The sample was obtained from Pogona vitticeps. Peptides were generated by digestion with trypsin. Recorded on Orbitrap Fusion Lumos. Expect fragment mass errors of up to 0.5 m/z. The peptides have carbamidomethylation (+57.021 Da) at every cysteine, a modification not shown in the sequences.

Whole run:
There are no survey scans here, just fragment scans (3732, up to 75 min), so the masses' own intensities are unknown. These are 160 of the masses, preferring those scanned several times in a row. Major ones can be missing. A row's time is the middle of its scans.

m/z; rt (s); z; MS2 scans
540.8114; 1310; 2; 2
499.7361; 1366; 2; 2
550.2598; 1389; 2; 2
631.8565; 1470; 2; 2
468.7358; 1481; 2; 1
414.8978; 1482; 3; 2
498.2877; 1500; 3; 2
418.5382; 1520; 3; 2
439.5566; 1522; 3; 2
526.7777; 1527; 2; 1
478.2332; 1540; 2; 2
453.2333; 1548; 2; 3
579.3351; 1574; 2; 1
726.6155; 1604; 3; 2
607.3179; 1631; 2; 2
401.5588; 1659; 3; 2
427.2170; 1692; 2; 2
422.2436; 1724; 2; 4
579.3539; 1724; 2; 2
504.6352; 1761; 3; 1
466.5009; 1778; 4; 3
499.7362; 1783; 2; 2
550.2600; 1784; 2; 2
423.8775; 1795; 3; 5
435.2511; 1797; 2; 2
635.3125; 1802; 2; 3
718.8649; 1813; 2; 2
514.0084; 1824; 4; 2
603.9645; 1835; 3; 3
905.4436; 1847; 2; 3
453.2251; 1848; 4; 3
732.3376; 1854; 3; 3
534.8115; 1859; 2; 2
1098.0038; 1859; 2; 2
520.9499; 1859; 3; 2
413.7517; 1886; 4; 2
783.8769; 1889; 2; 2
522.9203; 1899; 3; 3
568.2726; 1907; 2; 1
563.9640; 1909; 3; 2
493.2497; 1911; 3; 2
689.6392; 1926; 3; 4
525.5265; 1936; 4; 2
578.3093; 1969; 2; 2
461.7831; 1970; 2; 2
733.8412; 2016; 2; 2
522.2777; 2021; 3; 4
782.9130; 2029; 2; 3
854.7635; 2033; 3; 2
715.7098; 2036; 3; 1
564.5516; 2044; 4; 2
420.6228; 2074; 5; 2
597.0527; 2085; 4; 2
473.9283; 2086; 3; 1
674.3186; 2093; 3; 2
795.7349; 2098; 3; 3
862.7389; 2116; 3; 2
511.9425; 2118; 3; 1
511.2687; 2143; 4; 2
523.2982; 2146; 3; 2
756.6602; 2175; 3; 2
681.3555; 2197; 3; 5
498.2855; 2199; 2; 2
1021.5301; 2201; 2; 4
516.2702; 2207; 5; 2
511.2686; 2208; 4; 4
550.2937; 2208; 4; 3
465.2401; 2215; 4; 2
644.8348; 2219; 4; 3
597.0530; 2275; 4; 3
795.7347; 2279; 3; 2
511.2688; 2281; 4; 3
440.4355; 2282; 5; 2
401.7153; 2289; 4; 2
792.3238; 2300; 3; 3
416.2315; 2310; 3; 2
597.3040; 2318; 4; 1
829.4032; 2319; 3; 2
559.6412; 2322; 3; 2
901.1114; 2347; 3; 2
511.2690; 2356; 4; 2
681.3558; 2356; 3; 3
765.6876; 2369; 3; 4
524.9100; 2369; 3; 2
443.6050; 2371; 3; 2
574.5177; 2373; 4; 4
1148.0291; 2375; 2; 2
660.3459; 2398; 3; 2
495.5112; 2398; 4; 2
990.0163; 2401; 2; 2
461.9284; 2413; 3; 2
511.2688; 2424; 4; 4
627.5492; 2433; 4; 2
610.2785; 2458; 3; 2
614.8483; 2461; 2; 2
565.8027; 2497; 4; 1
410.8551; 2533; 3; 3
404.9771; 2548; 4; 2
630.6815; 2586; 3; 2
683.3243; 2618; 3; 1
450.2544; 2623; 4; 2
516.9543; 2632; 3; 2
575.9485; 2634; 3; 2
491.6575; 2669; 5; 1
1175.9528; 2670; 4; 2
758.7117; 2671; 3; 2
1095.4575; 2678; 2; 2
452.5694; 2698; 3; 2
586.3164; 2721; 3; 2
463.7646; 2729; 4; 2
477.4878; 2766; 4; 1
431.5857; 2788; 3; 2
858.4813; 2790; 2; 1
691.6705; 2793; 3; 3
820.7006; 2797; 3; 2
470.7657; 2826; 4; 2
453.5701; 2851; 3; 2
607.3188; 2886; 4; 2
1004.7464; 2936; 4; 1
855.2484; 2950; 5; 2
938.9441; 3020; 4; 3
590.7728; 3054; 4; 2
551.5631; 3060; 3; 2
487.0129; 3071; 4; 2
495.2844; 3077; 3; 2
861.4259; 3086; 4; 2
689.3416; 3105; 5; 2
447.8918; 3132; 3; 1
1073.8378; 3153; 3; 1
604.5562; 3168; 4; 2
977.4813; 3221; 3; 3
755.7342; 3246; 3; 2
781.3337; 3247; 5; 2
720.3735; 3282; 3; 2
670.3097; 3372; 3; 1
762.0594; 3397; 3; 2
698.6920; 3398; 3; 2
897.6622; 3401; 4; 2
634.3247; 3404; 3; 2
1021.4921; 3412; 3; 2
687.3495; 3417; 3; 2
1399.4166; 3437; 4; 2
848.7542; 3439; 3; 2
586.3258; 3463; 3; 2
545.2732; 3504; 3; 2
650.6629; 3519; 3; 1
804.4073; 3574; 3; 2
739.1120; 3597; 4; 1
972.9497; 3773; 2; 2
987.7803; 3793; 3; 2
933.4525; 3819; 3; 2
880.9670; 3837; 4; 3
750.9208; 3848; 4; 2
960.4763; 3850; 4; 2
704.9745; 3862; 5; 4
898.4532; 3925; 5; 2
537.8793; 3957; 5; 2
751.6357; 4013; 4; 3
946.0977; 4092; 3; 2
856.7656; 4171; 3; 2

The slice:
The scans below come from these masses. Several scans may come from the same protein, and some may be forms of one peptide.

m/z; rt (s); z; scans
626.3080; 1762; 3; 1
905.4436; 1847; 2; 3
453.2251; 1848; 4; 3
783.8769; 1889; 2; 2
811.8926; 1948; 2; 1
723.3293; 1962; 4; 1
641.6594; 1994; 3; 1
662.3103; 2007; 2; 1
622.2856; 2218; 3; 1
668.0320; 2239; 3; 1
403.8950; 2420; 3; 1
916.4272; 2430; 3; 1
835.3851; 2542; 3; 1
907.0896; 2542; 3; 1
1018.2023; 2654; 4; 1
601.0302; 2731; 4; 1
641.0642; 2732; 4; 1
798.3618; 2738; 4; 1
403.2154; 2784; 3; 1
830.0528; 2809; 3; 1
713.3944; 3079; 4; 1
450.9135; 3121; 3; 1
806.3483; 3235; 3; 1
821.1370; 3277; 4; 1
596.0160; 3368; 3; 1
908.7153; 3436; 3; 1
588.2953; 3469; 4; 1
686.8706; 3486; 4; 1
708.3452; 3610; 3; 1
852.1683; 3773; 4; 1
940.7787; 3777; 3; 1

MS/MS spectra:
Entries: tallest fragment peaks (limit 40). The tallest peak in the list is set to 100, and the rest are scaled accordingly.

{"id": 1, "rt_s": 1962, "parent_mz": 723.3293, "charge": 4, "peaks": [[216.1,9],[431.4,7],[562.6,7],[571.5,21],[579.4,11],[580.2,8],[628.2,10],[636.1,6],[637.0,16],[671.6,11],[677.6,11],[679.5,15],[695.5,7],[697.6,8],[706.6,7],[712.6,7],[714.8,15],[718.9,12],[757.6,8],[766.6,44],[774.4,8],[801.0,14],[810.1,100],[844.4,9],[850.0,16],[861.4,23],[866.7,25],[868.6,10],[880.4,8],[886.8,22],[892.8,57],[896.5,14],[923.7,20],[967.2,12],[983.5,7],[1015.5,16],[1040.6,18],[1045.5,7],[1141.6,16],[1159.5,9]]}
Assignment: SQQCRNSPSNLSSSSETGSGGSTYRQK
Confidence in the match: 99%
Protein: Signal-induced proliferation-associated 1-like protein 1 (SIPA1L1, A0A6J0TD81)
Peak assignments: 810.1: y16^2, 892.8: y25^3, 766.6: y15^2, 866.7: y17^2 or b16-18^2, 861.4: b7, 571.5: y11^2 or b10-18^2, 923.7: y18^2, 1040.6: y10, 637.0: b11^2, 1015.5: y20^2, 1141.6: y11, 850.0: y24^3, 679.5: y13^2, 896.5: y8, 801.0: y16-18^2, 967.2: y19^2, 718.9: prec-18^4, 677.6: y20^3, 1159.5: b10, 216.1: b2, 774.4: b6, 757.6: y15-18^2, 1045.5: b9, 983.5: y9, 695.5: y5, 706.6: y21^3, 636.1: y12^2

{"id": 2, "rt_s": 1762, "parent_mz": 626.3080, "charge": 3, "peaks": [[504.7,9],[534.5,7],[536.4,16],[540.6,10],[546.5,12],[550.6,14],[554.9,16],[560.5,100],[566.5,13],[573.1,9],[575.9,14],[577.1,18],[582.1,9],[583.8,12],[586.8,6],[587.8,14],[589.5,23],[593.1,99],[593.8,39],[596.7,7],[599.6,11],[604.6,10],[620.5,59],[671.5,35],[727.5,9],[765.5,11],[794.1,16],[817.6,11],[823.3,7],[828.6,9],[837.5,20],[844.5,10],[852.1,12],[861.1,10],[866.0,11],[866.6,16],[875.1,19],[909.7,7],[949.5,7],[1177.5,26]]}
Assignment: RSPASIDRQNTDTSGSGK
Confidence in the match: 99%
Protein: Signal-induced proliferation-associated 1-like protein 1 (SIPA1L1, A0A6J0TD81)
Peak assignments: 620.5: prec-18^3, 671.5: b12^2, 837.5: b16^2, 866.6: y9 or b8-17, 536.4: y6, 794.1: b15^2, 575.9: y11^2, 817.6: y16^2, 866.0: b17^2, 765.5: b14^2, 861.1: y17^2, 727.5: b7, 828.6: b16-18^2

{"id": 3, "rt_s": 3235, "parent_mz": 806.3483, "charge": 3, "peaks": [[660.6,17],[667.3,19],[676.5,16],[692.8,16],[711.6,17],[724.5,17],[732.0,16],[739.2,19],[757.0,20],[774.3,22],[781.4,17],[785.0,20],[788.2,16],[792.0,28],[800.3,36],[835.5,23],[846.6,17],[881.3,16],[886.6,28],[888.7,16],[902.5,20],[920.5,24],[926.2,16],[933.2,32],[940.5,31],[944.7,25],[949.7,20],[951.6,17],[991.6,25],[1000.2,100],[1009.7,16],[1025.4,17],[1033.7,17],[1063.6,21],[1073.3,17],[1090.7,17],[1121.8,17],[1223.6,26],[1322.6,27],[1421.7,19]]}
Assignment: SSDEPMTTFVVCNECGNRWK
Confidence in the match: 98%
Protein: Transcription elongation factor (TCEA2, A0A6J0VB34)
Peak assignments: 1000.2: y16^2, 800.3: prec-18^3, 1322.6: y10, 1223.6: y9, 835.5: y13^2, 1063.6: y8, 785.0: y12^2, 949.7: y7, 667.3: y16^3, 1421.7: y11, 711.6: y11^2, 951.6: y15^2, 660.6: y5

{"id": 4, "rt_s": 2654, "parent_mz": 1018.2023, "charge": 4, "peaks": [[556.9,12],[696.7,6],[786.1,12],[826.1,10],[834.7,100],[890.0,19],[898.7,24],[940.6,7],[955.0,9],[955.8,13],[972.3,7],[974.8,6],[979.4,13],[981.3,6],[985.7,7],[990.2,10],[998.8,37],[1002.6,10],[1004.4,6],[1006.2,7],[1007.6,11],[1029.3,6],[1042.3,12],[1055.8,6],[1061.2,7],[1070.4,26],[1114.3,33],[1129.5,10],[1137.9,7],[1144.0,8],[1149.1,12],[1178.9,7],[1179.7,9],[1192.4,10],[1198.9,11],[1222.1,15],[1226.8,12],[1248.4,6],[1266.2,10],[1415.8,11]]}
Assignment: SGDMSFTQEEKGNESSESGSSLQPPNTESAQDVNRSPR
Confidence in the match: 90%
Protein: MAP kinase-activating death domain protein (MADD, A0A6J0U2U9)
Peak assignments: 834.7: y15^2, 998.8: y18^2, 1114.3: y21^2, 1070.4: y20^2, 898.7: y16^2, 1222.1: y23^2, 786.1: y14^2 or y22^3, 1042.3: y19^2 or y9, 1415.8: y27^2, 1129.5: y10, 955.0: y17^2, 1137.9: b22^2, 1178.9: y22^2

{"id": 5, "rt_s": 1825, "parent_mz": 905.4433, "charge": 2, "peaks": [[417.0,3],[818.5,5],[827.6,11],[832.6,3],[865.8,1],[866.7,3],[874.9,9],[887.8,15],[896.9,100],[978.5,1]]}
Assignment: TASLSSATSGDGNRSRSR
Confidence in the match: 60%
Protein: Protein NDRG2 (NDRG2, A0A6J0UQN3), if the peptide is right
Peak assignments: 896.9: prec-18^2, 818.5: b17^2, 832.6: y7, 978.5: b11

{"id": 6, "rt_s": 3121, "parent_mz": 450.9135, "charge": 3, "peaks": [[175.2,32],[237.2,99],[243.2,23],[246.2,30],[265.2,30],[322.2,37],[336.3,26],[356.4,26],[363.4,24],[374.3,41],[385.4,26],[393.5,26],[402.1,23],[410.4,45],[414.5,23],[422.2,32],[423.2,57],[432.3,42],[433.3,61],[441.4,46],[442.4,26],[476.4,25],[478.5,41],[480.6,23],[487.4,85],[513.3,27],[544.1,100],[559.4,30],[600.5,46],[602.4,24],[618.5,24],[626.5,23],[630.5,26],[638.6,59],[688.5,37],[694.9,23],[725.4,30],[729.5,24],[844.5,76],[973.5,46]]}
Assignment: TYLEDELIKAR
Confidence in the match: 99%
Protein: Kinase (ITPKB, A0A6J0V0A1)
Peak assignments: 544.1: y9^2, 237.2: a2, 487.4: y4, 844.5: y7, 423.2: y7^2, 600.5: y5, 973.5: y8, 374.3: y3, 175.2: y1, 246.2: y2, 265.2: b2, 356.4: y6-18^2 or y3-18, 729.5: y6

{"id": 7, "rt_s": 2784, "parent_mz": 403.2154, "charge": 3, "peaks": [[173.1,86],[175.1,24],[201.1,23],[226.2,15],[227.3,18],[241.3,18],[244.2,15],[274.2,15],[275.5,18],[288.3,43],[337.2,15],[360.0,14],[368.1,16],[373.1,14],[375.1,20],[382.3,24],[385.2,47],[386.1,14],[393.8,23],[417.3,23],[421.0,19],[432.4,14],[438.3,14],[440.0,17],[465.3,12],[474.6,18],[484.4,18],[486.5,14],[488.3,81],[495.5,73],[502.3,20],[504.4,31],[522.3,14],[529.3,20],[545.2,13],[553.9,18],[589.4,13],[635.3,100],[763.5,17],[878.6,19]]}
Assignment: TVEDKFAELR
Confidence in the match: 99%
Protein: Spectrin beta chain (SPTBN2, A0ABM5F3V8)
Peak assignments: 635.3: y5, 173.1: a2, 488.3: y4, 495.5: y8-18^2, 288.3: y2, 504.4: y8^2, 175.1: y1, 382.3: y6^2, 201.1: b2, 417.3: y3, 878.6: y7, 553.9: y9^2, 763.5: y6, 440.0: y7^2

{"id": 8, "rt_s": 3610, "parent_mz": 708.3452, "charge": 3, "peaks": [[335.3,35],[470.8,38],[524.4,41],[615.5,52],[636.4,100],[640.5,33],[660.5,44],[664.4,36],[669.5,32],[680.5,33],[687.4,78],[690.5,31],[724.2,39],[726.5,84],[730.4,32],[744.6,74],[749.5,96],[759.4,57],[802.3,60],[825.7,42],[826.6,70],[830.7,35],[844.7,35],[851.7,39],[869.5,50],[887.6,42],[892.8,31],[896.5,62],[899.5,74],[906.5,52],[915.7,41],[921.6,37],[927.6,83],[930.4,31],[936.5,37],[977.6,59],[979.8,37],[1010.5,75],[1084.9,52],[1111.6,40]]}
Assignment: SHTVVYPDITNFLSVDCR
Confidence in the match: 99%
Protein: Brefeldin A-inhibited guanine nucleotide-exchange protein 3 isoform X1 (ARFGEF3, A0A6J0SGV5)
Peak assignments: 636.4: y5, 749.5: y6, 687.4: b6, 1010.5: y8, 744.6: b13^2, 899.5: b8 or y15^2, 896.5: y7, 524.4: b5, 1111.6: y9, 335.3: y2, 669.5: b6-18

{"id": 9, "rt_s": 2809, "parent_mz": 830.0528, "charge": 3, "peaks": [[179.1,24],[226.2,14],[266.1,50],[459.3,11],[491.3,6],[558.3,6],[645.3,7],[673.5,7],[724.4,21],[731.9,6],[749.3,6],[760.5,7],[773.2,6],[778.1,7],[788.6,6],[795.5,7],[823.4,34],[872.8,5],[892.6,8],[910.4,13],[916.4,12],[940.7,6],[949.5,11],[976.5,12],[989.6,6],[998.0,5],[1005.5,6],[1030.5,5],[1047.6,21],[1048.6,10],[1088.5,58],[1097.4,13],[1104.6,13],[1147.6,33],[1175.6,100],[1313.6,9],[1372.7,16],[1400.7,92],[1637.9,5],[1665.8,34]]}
Assignment: SRTLSQSSEAGAPQPPAPTMEVSC
Confidence in the match: 99%
Protein: Protein NDRG2 (NDRG2, A0A6J0UQN3)
Peak assignments: 1175.6: b12, 1400.7: b14, 1088.5: y10, 266.1: y2, 1665.8: b17, 823.4: y7, 179.1: y1, 1047.6: b10, 226.2: b2-18, 1104.6: b11, 976.5: b9, 1048.6: b10 13C, 1313.6: y12, 673.5: b6, 645.3: a6, 760.5: b7, 749.3: b15^2, 998.0: b20^2, 1030.5: b10-17

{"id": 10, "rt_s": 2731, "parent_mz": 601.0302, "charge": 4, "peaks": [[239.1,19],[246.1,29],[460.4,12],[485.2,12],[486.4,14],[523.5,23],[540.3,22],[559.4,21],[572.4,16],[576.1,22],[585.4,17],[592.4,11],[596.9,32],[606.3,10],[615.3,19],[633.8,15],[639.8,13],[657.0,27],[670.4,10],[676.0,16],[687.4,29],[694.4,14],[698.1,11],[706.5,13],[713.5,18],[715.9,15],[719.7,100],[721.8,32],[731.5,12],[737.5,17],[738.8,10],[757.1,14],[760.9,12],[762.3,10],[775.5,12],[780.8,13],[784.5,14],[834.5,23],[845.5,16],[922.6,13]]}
Assignment: THMDVKENMESHQFQVVDAR
Confidence in the match: 99%
Protein: Sulfurtransferase (MPST, A0A6J0T3Y8)
Peak assignments: 719.7: b18^3, 596.9: prec-18^4, 721.8: y18^3, 246.1: y2, 687.4: y6, 834.5: y7, 559.4: y5, 239.1: b2, 845.5: y14^2, 784.5: b13^2, 780.8: y13^2, 460.4: y4, 485.2: b4, 775.5: b13-18^2, 670.4: y6-17

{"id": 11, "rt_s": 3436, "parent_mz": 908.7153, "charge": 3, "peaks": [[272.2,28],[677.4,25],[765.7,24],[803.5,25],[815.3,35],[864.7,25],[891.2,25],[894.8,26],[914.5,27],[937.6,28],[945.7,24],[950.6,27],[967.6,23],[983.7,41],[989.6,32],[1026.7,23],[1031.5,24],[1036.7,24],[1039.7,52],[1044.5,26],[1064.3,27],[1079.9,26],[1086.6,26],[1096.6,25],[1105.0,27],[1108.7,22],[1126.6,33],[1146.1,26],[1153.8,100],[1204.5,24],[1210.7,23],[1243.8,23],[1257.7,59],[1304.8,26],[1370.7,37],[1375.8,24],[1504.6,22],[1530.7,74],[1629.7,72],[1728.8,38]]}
Against scan 3, the neutral mass is about 307.10 Da heavier. Shifted by that mass: that scan's y5 to 967.6 (y7 here), y8 to 1370.7 (y10 here), y9 to 1530.7 (y11 here), y10 to 1629.7 (y12 here), y11 to 1728.8 (y13 here).
Assignment: SSDEPMTTFVVCNECGNRWKFC
Confidence in the match: 90%
Protein: Transcription elongation factor (TCEA2, A0A6J0VB34)
Peak assignments: 1153.8: y18^2, 1530.7: y11, 1629.7: y12, 1039.7: y16^2, 1728.8: y13, 1370.7: y10, 815.3: y12^2, 272.2: b3-18, 1105.0: y17^2, 950.6: y7-17, 864.7: y13^2, 765.7: y11^2, 967.6: y7

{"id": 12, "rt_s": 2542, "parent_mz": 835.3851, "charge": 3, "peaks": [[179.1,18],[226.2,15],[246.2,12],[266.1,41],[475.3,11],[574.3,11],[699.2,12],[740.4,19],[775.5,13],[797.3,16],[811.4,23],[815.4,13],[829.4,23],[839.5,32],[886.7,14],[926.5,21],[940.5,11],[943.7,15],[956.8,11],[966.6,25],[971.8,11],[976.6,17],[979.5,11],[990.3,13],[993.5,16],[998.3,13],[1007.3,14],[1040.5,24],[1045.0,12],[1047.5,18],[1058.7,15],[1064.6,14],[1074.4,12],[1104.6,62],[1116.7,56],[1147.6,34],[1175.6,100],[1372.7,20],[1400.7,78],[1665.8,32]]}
Compared with scan 9, the neutral mass is about 16.00 Da heavier. The peaks in common include that scan's b9, b10, b12, b17, y1 and y2. Moved by the same mass: that scan's y7 to 839.5.
Assignment: SRTLSQSSEAGAPQPPAPTM[Oxidation]EVSC
Confidence in the match: 90%
Protein: Protein NDRG2 (NDRG2, A0A6J0UQN3)
Peak assignments: 1175.6: b12, 1400.7: y13 or b14, 1104.6: y10 or b11, 266.1: y2, 1665.8: b17, 839.5: y7, 740.4: b15-18^2, 1047.5: b10, 179.1: y1, 976.6: b9, 226.2: b2-18, 1007.3: y9

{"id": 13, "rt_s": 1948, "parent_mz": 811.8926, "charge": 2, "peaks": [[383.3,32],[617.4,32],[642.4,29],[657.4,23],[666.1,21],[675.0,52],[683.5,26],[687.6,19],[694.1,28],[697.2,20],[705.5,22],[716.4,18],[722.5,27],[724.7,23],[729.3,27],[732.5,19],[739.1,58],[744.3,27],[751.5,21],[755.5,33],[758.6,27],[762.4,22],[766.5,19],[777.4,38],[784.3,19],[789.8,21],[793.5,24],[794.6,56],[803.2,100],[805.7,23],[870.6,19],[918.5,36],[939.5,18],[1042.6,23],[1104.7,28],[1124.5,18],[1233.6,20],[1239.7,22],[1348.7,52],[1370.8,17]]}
Assignment: no confident match

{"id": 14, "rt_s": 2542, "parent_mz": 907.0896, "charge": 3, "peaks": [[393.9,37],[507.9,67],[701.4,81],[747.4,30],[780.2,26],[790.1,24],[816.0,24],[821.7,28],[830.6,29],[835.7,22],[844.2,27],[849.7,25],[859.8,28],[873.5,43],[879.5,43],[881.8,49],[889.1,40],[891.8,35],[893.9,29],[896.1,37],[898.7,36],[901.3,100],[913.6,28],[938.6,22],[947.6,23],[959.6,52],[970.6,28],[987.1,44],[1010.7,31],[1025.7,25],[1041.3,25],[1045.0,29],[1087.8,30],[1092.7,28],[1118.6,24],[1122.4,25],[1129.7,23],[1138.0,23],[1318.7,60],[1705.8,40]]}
Assignment: GRRDGEDLDSQGDGSSQPDTISIASR
Confidence in the match: 90%
Protein: non-specific serine/threonine protein kinase (TRIO, A0A6J0SPY7)
Peak assignments: 901.3: prec-18^3, 701.4: b13^2, 507.9: b9^2, 1318.7: y13, 959.6: y9, 987.1: b19^2, 1705.8: y17, 393.9: b7^2, 747.4: y7, 1087.8: y10, 1138.0: b22^2

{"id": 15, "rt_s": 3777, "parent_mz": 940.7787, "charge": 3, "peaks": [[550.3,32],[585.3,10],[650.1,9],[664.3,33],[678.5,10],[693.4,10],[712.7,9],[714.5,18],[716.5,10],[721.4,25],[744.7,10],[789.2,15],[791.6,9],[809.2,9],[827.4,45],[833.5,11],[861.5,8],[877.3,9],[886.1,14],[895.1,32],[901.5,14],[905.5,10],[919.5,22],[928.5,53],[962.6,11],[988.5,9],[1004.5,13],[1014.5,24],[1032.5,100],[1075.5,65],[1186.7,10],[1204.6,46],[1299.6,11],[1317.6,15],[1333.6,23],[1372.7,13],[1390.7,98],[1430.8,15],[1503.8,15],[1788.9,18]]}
Assignment: AKYDGGEPTIPSTIGEEFTYNPFMR
Confidence in the match: 99%
Protein: Hydroxyacylglutathione hydrolase, mitochondrial (HAGH, A0A6J0UNH7)
Peak assignments: 1032.5: b10, 1390.7: y11, 1075.5: y8, 928.5: y7, 1204.6: y9, 827.4: y6, 664.3: y5, 550.3: y4, 895.1: y15^2, 721.4: b7, 1014.5: b10-18, 1333.6: y10, 919.5: b9, 1788.9: y15, 1317.6: b13, 1430.8: b14, 1503.8: y12, 886.1: y15-18^2, 901.5: b9-18, 1372.7: y11-18, 1004.5: a10, 1299.6: b13-18, 693.4: a7, 744.7: b15^2, 809.2: b16^2, 988.5: b19-18^2

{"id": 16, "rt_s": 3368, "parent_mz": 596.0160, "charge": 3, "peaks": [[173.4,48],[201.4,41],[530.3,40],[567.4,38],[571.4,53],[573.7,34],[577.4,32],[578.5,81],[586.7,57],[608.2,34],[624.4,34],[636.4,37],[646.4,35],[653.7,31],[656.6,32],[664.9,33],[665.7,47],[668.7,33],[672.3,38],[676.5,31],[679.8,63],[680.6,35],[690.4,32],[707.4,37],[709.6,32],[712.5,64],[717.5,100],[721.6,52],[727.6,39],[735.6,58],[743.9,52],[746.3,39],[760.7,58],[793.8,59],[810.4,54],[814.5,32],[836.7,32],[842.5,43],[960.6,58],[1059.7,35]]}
Assignment: SLVQGELVTASKAIIEK
Confidence in the match: 90%
Protein: a variant or close relative of Alpha-adducin (ADD1, A0A6J0V1Q7)
Peak assignments: 679.8: y13^2, 793.8: y15^2, 960.6: y9, 743.9: y14^2, 173.4: a2, 201.4: b2, 530.3: y10^2, 727.6: b7, 567.4: y16^3, 1059.7: y10, 573.7: y5

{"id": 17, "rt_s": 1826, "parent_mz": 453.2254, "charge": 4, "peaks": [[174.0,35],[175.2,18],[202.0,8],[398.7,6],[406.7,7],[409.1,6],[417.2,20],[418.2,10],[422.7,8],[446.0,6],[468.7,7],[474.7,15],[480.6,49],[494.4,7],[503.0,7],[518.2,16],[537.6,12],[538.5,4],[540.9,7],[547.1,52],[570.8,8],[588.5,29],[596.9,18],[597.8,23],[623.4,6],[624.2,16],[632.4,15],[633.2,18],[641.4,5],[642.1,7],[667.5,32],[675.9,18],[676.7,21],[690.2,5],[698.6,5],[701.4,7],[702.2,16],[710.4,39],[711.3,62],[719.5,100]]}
Assignment: TASLSSATSGDGNRSRSR
Confidence in the match: 99%
Protein: Protein NDRG2 (NDRG2, A0A6J0UQN3)
Peak assignments: 719.5: y14^2, 596.9: y11^2, 675.9: y13^2, 518.2: b12^2, 632.4: y12^2, 701.4: b8-18, 503.0: y9^2, 623.4: y12-18^2

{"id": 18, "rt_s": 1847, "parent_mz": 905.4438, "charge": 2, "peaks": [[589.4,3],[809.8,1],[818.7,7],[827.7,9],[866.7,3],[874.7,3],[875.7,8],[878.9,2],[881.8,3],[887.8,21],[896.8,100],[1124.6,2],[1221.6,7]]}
Assignment: SRTASLSSATSGDGNRSR
Confidence in the match: 60%
Protein: Protein NDRG2 (NDRG2, A0A6J0UQN3), if the peptide is right
Peak assignments: 896.8: prec-18^2, 1221.6: b13, 818.7: b17^2, 589.4: y5

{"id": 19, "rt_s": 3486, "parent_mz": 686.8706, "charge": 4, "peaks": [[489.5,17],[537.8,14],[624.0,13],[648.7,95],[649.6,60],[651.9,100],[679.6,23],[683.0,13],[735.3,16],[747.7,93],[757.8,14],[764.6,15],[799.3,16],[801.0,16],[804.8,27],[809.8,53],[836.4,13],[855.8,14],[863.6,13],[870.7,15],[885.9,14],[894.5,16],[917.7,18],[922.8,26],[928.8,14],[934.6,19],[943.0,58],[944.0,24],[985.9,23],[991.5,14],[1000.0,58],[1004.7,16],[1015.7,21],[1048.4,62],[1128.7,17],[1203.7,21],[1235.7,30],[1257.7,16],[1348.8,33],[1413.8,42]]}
Assignment: SLAQHIPGPGGIEGVKGAASGIVCELAR
Confidence in the match: 99%
Protein: Syntaxin-binding protein 5 isoform X1 (STXBP5, A0A6J0V024)
Peak assignments: 648.7: y5, 747.7: y6 or b7, 1048.4: y22^2, 943.0: b21^2, 1000.0: y21^2 or b22^2, 1413.8: b15, 804.8: b8, 922.8: y19^2, 1015.7: b11, 1203.7: y12, 917.7: y8, 1128.7: b12, 1257.7: b13, 1004.7: y9

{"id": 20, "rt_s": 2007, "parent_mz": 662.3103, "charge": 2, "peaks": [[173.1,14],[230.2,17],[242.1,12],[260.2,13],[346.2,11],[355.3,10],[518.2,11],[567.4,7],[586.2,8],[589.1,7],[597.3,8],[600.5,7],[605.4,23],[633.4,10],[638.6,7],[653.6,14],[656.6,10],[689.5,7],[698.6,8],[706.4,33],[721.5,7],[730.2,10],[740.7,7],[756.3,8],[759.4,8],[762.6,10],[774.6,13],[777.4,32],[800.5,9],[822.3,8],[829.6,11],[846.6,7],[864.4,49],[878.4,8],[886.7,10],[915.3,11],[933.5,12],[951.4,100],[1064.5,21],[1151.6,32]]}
Assignment: TASLSSATSGDGNR
Confidence in the match: 99%
Protein: Protein NDRG2 (NDRG2, A0A6J0UQN3)
Peak assignments: 951.4: y10, 864.4: y9, 706.4: y7, 777.4: y8, 1151.6: y12, 605.4: y6, 1064.5: y11, 653.6: prec-18^2, 173.1: b2, 260.2: b3, 933.5: y10-18, 242.1: b3-18, 518.2: y5, 346.2: y3, 355.3: b4-18, 759.4: y8-18, 567.4: y12-18^2, 600.5: b7-18

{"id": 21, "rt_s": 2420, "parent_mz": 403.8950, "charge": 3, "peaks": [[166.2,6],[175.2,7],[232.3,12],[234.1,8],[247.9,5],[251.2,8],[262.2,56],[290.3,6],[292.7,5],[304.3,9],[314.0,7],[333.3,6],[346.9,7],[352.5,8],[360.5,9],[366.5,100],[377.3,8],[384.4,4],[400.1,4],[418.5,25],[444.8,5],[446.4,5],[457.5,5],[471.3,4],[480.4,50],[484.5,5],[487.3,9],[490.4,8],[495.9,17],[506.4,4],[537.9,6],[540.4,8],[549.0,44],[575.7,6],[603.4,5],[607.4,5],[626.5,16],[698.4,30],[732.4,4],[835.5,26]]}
Assignment: IHAREILDSR
Confidence in the match: 99%
Protein: Beta-enolase (ENO3, A0ABM5EJR9)
Peak assignments: 366.5: y9^3 or y6^2, 262.2: y2, 480.4: y8^2, 549.0: y9^2, 304.3: b5^2, 360.5: b6^2 or y9-18^3, 490.4: y4, 251.2: b2, 377.3: y3, 175.2: y1, 607.4: b5, 444.8: y7^2, 603.4: y5, 732.4: y6, 471.3: y8-18^2

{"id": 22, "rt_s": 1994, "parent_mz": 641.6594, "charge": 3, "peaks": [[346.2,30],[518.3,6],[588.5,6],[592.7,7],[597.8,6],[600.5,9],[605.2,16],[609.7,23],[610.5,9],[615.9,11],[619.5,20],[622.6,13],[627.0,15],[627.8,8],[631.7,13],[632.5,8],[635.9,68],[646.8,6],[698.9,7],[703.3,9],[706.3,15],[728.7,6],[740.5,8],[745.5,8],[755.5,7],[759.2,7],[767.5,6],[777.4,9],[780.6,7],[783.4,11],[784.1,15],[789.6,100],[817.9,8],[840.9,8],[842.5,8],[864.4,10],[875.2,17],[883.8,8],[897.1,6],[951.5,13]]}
Against scan 20, the neutral mass is about 599.35 Da heavier. Shared peaks include that scan's y3, y5, y6, y7, y8, y9 and y10.
Assignment: LSRSRTASLSSATSGDGNR
Confidence in the match: 99%
Protein: Protein NDRG2 (NDRG2, A0A6J0UQN3)
Peak assignments: 789.6: b16^2, 635.9: prec-18^3, 346.2: y3, 609.7: b12^2, 875.2: b18^2, 605.2: y6, 706.3: y7, 784.1: y16^2, 951.5: y10, 864.4: y9, 600.5: b5 or b12-18^2, 777.4: y8, 703.3: b14^2, 842.5: b8-17, 817.9: b17^2, 740.5: y15^2, 780.6: b16-18^2, 755.5: b7-17, 518.3: y5

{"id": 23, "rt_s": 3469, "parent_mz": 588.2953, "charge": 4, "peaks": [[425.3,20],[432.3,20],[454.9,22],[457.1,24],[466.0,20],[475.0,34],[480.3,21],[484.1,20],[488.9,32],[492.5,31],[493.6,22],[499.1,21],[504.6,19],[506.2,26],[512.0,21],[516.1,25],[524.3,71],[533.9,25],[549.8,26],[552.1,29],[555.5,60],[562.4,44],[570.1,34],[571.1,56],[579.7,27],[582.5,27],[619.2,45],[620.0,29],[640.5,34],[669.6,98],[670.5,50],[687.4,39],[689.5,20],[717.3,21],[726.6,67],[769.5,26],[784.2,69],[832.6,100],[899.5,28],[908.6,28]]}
Against scan 8, the neutral mass is about 227.14 Da heavier. Shared peaks include scan 8's b5 and b6. Moved by the same mass: that scan's y2 to 562.4 (y4 here).
Assignment: SHTVVYPDITNFLSVDCRAR
Confidence in the match: 99%
Protein: Brefeldin A-inhibited guanine nucleotide-exchange protein 3 isoform X1 (ARFGEF3, A0A6J0SGV5)
Peak assignments: 832.6: y14^2, 524.3: b5, 784.2: y13^2, 726.6: y12^2, 555.5: y14^3, 619.2: y10^2, 562.4: y4, 687.4: b6, 488.9: y8^2, 899.5: b8, 432.3: y7^2, 425.3: b4

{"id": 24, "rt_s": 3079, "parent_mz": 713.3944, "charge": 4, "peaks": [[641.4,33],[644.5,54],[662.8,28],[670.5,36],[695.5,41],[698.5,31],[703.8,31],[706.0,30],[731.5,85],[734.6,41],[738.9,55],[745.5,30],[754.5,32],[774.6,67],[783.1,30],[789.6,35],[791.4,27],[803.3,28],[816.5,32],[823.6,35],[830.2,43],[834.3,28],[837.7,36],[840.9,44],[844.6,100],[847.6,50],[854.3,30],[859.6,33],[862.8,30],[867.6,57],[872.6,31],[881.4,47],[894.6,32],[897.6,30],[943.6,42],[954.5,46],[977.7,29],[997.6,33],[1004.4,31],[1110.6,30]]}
Assignment: IREQNLQDIKTAGPQSQVLSGVVVDR
Confidence in the match: 99%
Protein: Alpha-adducin (ADD1, A0A6J0V1Q7)
Peak assignments: 844.6: y8, 731.5: y7, 644.5: y6, 954.5: b17^2, 943.6: y9, 734.6: b13^2, 997.6: b8, 641.4: b5, 754.5: b6, 1004.4: b18^2, 706.0: b12^2, 1110.6: b9, 783.1: b14^2

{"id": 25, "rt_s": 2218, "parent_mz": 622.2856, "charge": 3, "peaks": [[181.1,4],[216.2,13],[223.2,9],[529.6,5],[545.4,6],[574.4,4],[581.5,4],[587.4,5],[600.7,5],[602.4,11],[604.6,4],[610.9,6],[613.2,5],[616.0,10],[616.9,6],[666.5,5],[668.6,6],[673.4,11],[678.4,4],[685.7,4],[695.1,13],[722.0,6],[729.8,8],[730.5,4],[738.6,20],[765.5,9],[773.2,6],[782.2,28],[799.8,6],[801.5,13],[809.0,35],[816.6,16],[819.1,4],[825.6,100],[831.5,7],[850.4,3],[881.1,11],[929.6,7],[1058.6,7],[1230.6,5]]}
Assignment: SQSSSGTGDEKQAGPWSR
Confidence in the match: 99%
Protein: 26S proteasome non-ATPase regulatory subunit 2 (PSMD2, A0ABM5G406)
Peak assignments: 825.6: y16^2, 782.2: y15^2, 738.6: y14^2, 816.6: y16-18^2, 695.1: y13^2, 216.2: b2, 801.5: y7, 673.4: y6, 602.4: y5, 616.0: y11^2, 729.8: y14-18^2 or y14-17^2, 1058.6: y9, 929.6: y8, 545.4: y4, 587.4: y10^2, 666.5: y12^2, 1230.6: y11

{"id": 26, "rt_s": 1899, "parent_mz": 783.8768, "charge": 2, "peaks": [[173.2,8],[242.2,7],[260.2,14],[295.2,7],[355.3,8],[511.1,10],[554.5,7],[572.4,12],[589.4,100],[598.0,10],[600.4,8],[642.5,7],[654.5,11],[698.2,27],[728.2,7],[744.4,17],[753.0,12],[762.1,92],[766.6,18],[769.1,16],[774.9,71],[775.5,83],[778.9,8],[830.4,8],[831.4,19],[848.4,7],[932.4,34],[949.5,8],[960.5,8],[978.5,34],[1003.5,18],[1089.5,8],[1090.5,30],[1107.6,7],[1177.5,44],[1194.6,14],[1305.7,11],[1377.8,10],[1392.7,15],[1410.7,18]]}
Relative to scan 20, the neutral mass is about 243.13 Da heavier. The peaks in common include that scan's b2 and b3. Shifted by that mass: scan 20's y3 to 589.4 (y5 here), y6 to 848.4 (y8 here), y7 to 949.5 (y9 here), y9 to 1107.6 (y11 here), y10 to 1194.6 (y12 here).
Assignment: TASLSSATSGDGNRSR
Confidence in the match: 99%
Protein: Protein NDRG2 (NDRG2, A0A6J0UQN3)
Peak assignments: 589.4: y5, 774.9: prec-18^2, 978.5: b11, 1090.5: y11-17, 698.2: y14^2, 831.4: y8-17, 1003.5: y10-17, 744.4: y7-17, 1392.7: b15, 1194.6: y12, 260.2: b3, 572.4: y5-17, 1305.7: b14, 654.5: y13^2, 598.0: y12^2, 511.1: y10^2, 1377.8: y14-17, 355.3: b4-18, 949.5: y9, 600.4: b7-18, 1089.5: y11-18, 830.4: y8-18, 173.2: b2, 960.5: b11-18, 848.4: y8, 1107.6: y11, 242.2: b3-18, 554.5: y11^2

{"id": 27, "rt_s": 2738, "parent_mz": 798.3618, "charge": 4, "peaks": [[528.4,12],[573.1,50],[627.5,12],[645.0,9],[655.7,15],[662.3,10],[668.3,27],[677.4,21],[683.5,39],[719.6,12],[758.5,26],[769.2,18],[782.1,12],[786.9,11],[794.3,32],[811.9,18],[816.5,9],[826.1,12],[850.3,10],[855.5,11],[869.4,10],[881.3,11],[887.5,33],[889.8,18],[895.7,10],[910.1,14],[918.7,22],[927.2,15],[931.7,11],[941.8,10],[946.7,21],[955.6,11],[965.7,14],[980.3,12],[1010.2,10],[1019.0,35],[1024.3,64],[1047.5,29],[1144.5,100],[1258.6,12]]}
Assignment: HCDARPLMQAEKPDEGPNPCEMVQQPR
Confidence in the match: 99%
Protein: Voltage-dependent calcium channel subunit alpha-2/delta-1 isoform X1 (CACNA2D1, A0ABM5GGN8)
Peak assignments: 1144.5: y9, 1024.3: b18^2, 573.1: y9^2, 887.5: y7, 794.3: prec-18^4, 1047.5: y8, 758.5: y6, 918.7: b16^2, 811.9: b21^3, 655.7: b11^2, 528.4: y4, 1258.6: y10, 627.5: y5, 719.6: b12^2, 941.8: y16^2, 850.3: b7, 816.5: b14-18^2

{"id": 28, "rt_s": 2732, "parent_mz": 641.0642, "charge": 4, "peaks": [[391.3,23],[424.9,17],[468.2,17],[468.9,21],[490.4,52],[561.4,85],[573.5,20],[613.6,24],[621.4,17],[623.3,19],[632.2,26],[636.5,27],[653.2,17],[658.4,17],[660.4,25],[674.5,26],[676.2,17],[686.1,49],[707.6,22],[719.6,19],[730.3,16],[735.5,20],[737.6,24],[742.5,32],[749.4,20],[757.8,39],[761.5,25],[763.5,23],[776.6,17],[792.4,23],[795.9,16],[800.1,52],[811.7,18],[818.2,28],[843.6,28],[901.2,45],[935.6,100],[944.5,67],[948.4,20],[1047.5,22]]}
Assignment: GKPSEQRVEETELDSDSLAVESR
Confidence in the match: 99%
Protein: Scaffold attachment factor B2-like isoform X1 (LOC110079238, A0ABM5EM94)
Peak assignments: 935.6: b17-18^2, 561.4: y5, 944.5: b17^2, 490.4: y4, 800.1: b14^2, 686.1: b12^2, 901.2: b16^2, 742.5: b13^2, 843.6: b15^2, 674.5: y6, 761.5: y7, 391.3: y3, 621.4: b11^2

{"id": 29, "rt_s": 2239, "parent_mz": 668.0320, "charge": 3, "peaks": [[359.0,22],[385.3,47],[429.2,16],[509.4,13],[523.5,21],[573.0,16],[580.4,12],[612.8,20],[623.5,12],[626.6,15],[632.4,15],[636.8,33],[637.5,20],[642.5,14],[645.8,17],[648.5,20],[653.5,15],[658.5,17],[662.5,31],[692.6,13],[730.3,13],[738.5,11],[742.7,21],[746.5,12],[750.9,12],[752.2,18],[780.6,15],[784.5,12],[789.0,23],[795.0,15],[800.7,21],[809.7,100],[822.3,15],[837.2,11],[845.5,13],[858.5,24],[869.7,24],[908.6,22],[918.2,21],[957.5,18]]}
Assignment: VREPAVQQHVKETDPIR
Confidence in the match: 99%
Protein: Hydroxyacylglutathione hydrolase, mitochondrial (HAGH, A0A6J0UNH7)
Peak assignments: 809.7: y14^2 or b14^2, 385.3: y3 or b3, 636.8: b11^2, 858.5: y7, 908.6: b8, 523.5: b9^2, 752.2: b13^2 or y13-18^2, 573.0: b10^2, 780.6: b7, 692.6: b12-18^2, 730.3: y6

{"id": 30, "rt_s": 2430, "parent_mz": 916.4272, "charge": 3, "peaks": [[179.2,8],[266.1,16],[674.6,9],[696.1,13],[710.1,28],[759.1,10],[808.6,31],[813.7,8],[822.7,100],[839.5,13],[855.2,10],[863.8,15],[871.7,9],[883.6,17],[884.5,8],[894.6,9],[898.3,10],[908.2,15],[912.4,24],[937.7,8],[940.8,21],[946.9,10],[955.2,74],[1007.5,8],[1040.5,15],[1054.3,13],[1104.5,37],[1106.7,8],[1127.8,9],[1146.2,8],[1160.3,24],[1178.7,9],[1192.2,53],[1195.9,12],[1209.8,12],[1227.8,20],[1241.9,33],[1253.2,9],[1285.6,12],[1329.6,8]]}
Against scan 12, the neutral mass is about 243.13 Da heavier. Shared peaks include scan 12's y1, y2, y7 and y9.
Assignment: SRSRTLSQSSEAGAPQPPAPTM[Oxidation]EVSC
Confidence in the match: 90%
Protein: Protein NDRG2 (NDRG2, A0A6J0UQN3)
Peak assignments: 822.7: b16^2, 955.2: b19^2, 1192.2: b23^2, 1104.5: y10, 1241.9: b24^2, 710.1: b14^2, 266.1: y2, 1054.3: b21^2, 839.5: y7, 1127.8: b22^2, 674.6: b13^2, 1329.6: y12, 179.2: y1, 1007.5: y9

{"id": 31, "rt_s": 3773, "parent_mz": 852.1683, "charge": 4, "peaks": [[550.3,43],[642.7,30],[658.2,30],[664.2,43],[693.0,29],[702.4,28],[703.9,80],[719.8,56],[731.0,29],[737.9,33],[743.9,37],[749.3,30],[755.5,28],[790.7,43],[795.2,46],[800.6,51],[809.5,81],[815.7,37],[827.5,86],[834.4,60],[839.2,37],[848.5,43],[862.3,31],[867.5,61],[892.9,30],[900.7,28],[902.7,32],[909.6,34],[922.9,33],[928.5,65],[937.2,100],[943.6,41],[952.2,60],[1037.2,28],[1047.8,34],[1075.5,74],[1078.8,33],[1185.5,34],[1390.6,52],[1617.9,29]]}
Against scan 15, the neutral mass is about 585.33 Da heavier. Shared peaks include that scan's y4, y5, y6, y7, y8 and y11. Shifted by that mass, divided by the ion's charge: that scan's b10 to 1617.9 (b15 here), b15^2 to 1037.2 (b20^2 here).
Assignment: LSWAKAKYDGGEPTIPSTIGEEFTYNPFMR
Confidence in the match: 90%
Protein: Hydroxyacylglutathione hydrolase, mitochondrial (HAGH, A0A6J0UNH7)
Peak assignments: 827.5: y6, 809.5: b15^2, 1075.5: y8, 928.5: y7, 952.2: b18^2, 1390.6: y11, 800.6: b15-18^2, 550.3: y4, 664.2: y5, 892.9: b17-17^2 or b17-18^2, 1617.9: b15, 1037.2: b20^2, 702.4: b13^2

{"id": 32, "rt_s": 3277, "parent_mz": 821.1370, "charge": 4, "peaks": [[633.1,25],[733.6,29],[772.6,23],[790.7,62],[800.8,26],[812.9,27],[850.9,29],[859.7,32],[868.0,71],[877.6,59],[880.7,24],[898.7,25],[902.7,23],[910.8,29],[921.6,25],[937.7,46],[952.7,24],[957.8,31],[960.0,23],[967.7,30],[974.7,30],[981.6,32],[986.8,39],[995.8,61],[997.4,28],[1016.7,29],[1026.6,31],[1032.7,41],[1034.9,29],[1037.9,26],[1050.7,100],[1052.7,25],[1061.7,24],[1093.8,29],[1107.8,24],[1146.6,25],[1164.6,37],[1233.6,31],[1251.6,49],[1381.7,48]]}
Assignment: SKKYSDVEIPASVTGYSFASDGDSGTCSPLR
Confidence in the match: 90%
Protein: Alpha-adducin (ADD1, A0A6J0V1Q7)
Peak assignments: 1050.7: b9, 790.7: y7, 877.6: y8, 1251.6: y12, 937.7: b8, 1032.7: y20^2, 1164.6: y11, 850.9: b25^3, 733.6: y6, 1146.6: y11-18, 1107.8: y22-18^2, 772.6: y7-18

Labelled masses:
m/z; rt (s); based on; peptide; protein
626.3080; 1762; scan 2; RSPASIDRQNTDTSGSGK; SIPA1L1
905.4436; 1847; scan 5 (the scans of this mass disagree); TASLSSATSGDGNRSRSR (uncertain); NDRG2, if the peptide is right
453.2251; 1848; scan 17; TASLSSATSGDGNRSRSR; NDRG2
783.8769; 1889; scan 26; TASLSSATSGDGNRSR; NDRG2
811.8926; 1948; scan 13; unlabelled; -
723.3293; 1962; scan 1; SQQCRNSPSNLSSSSETGSGGSTYRQK; SIPA1L1
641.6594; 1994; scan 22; LSRSRTASLSSATSGDGNR; NDRG2
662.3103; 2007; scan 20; TASLSSATSGDGNR; NDRG2
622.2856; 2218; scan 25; SQSSSGTGDEKQAGPWSR; PSMD2
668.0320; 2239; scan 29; VREPAVQQHVKETDPIR; HAGH
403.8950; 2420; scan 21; IHAREILDSR; ENO3
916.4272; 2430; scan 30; SRSRTLSQSSEAGAPQPPAPTM[Oxidation]EVSC; NDRG2
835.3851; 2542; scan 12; SRTLSQSSEAGAPQPPAPTM[Oxidation]EVSC; NDRG2
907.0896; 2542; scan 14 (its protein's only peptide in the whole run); GRRDGEDLDSQGDGSSQPDTISIASR; TRIO (rests on one peptide)
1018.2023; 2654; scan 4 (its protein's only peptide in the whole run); SGDMSFTQEEKGNESSESGSSLQPPNTESAQDVNRSPR; MADD (rests on one peptide)
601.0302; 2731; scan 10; THMDVKENMESHQFQVVDAR; MPST
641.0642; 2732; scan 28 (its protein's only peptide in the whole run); GKPSEQRVEETELDSDSLAVESR; Scaffold attachment factor B2-like isoform X1 (A0ABM5EM94) (rests on one peptide)
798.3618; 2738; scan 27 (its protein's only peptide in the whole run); HCDARPLMQAEKPDEGPNPCEMVQQPR; CACNA2D1 (rests on one peptide)
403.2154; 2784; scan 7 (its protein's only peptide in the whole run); TVEDKFAELR; SPTBN2 (rests on one peptide)
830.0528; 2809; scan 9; SRTLSQSSEAGAPQPPAPTMEVSC; NDRG2
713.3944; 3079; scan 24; IREQNLQDIKTAGPQSQVLSGVVVDR; ADD1
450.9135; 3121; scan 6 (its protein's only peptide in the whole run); TYLEDELIKAR; ITPKB (rests on one peptide)
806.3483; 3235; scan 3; SSDEPMTTFVVCNECGNRWK; TCEA2
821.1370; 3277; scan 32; SKKYSDVEIPASVTGYSFASDGDSGTCSPLR; ADD1
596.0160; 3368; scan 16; SLVQGELVTASKAIIEK; a variant or close relative of ADD1
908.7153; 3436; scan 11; SSDEPMTTFVVCNECGNRWKFC; TCEA2
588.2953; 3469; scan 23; SHTVVYPDITNFLSVDCRAR; ARFGEF3
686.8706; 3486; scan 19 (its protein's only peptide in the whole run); SLAQHIPGPGGIEGVKGAASGIVCELAR; STXBP5 (rests on one peptide)
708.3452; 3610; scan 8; SHTVVYPDITNFLSVDCR; ARFGEF3
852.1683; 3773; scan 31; LSWAKAKYDGGEPTIPSTIGEEFTYNPFMR; HAGH
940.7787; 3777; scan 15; AKYDGGEPTIPSTIGEEFTYNPFMR; HAGH

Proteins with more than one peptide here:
- Scans 1 and 2: 2 peptides of Signal-induced proliferation-associated 1-like protein 1 (SIPA1L1, A0A6J0TD81). These scans cover residues 1142-1168 and 1179-1196 of its 1771 residues.
- Scans 3 and 11: 2 peptides of Transcription elongation factor (TCEA2, A0A6J0VB34). These scans cover residues 276-297 of its 297 residues.
- Scans 8 and 23: 2 peptides of Brefeldin A-inhibited guanine nucleotide-exchange protein 3 isoform X1 (ARFGEF3, A0A6J0SGV5). These scans cover residues 563-582 of its 2193 residues.
- Scans 9, 12, 17, 20, 22, 26 and 30: 6 peptides of Protein NDRG2 (NDRG2, A0A6J0UQN3). These scans cover residues 340-384 of its 384 residues. Scans 5 and 18 may belong here too.
- Scans 15, 29 and 31: 3 peptides of Hydroxyacylglutathione hydrolase, mitochondrial (HAGH, A0A6J0UNH7). These scans cover residues 243-289 of its 306 residues.
- Scans 16, 24 and 32: 3 peptides of Alpha-adducin (ADD1, A0A6J0V1Q7) or of its close relatives.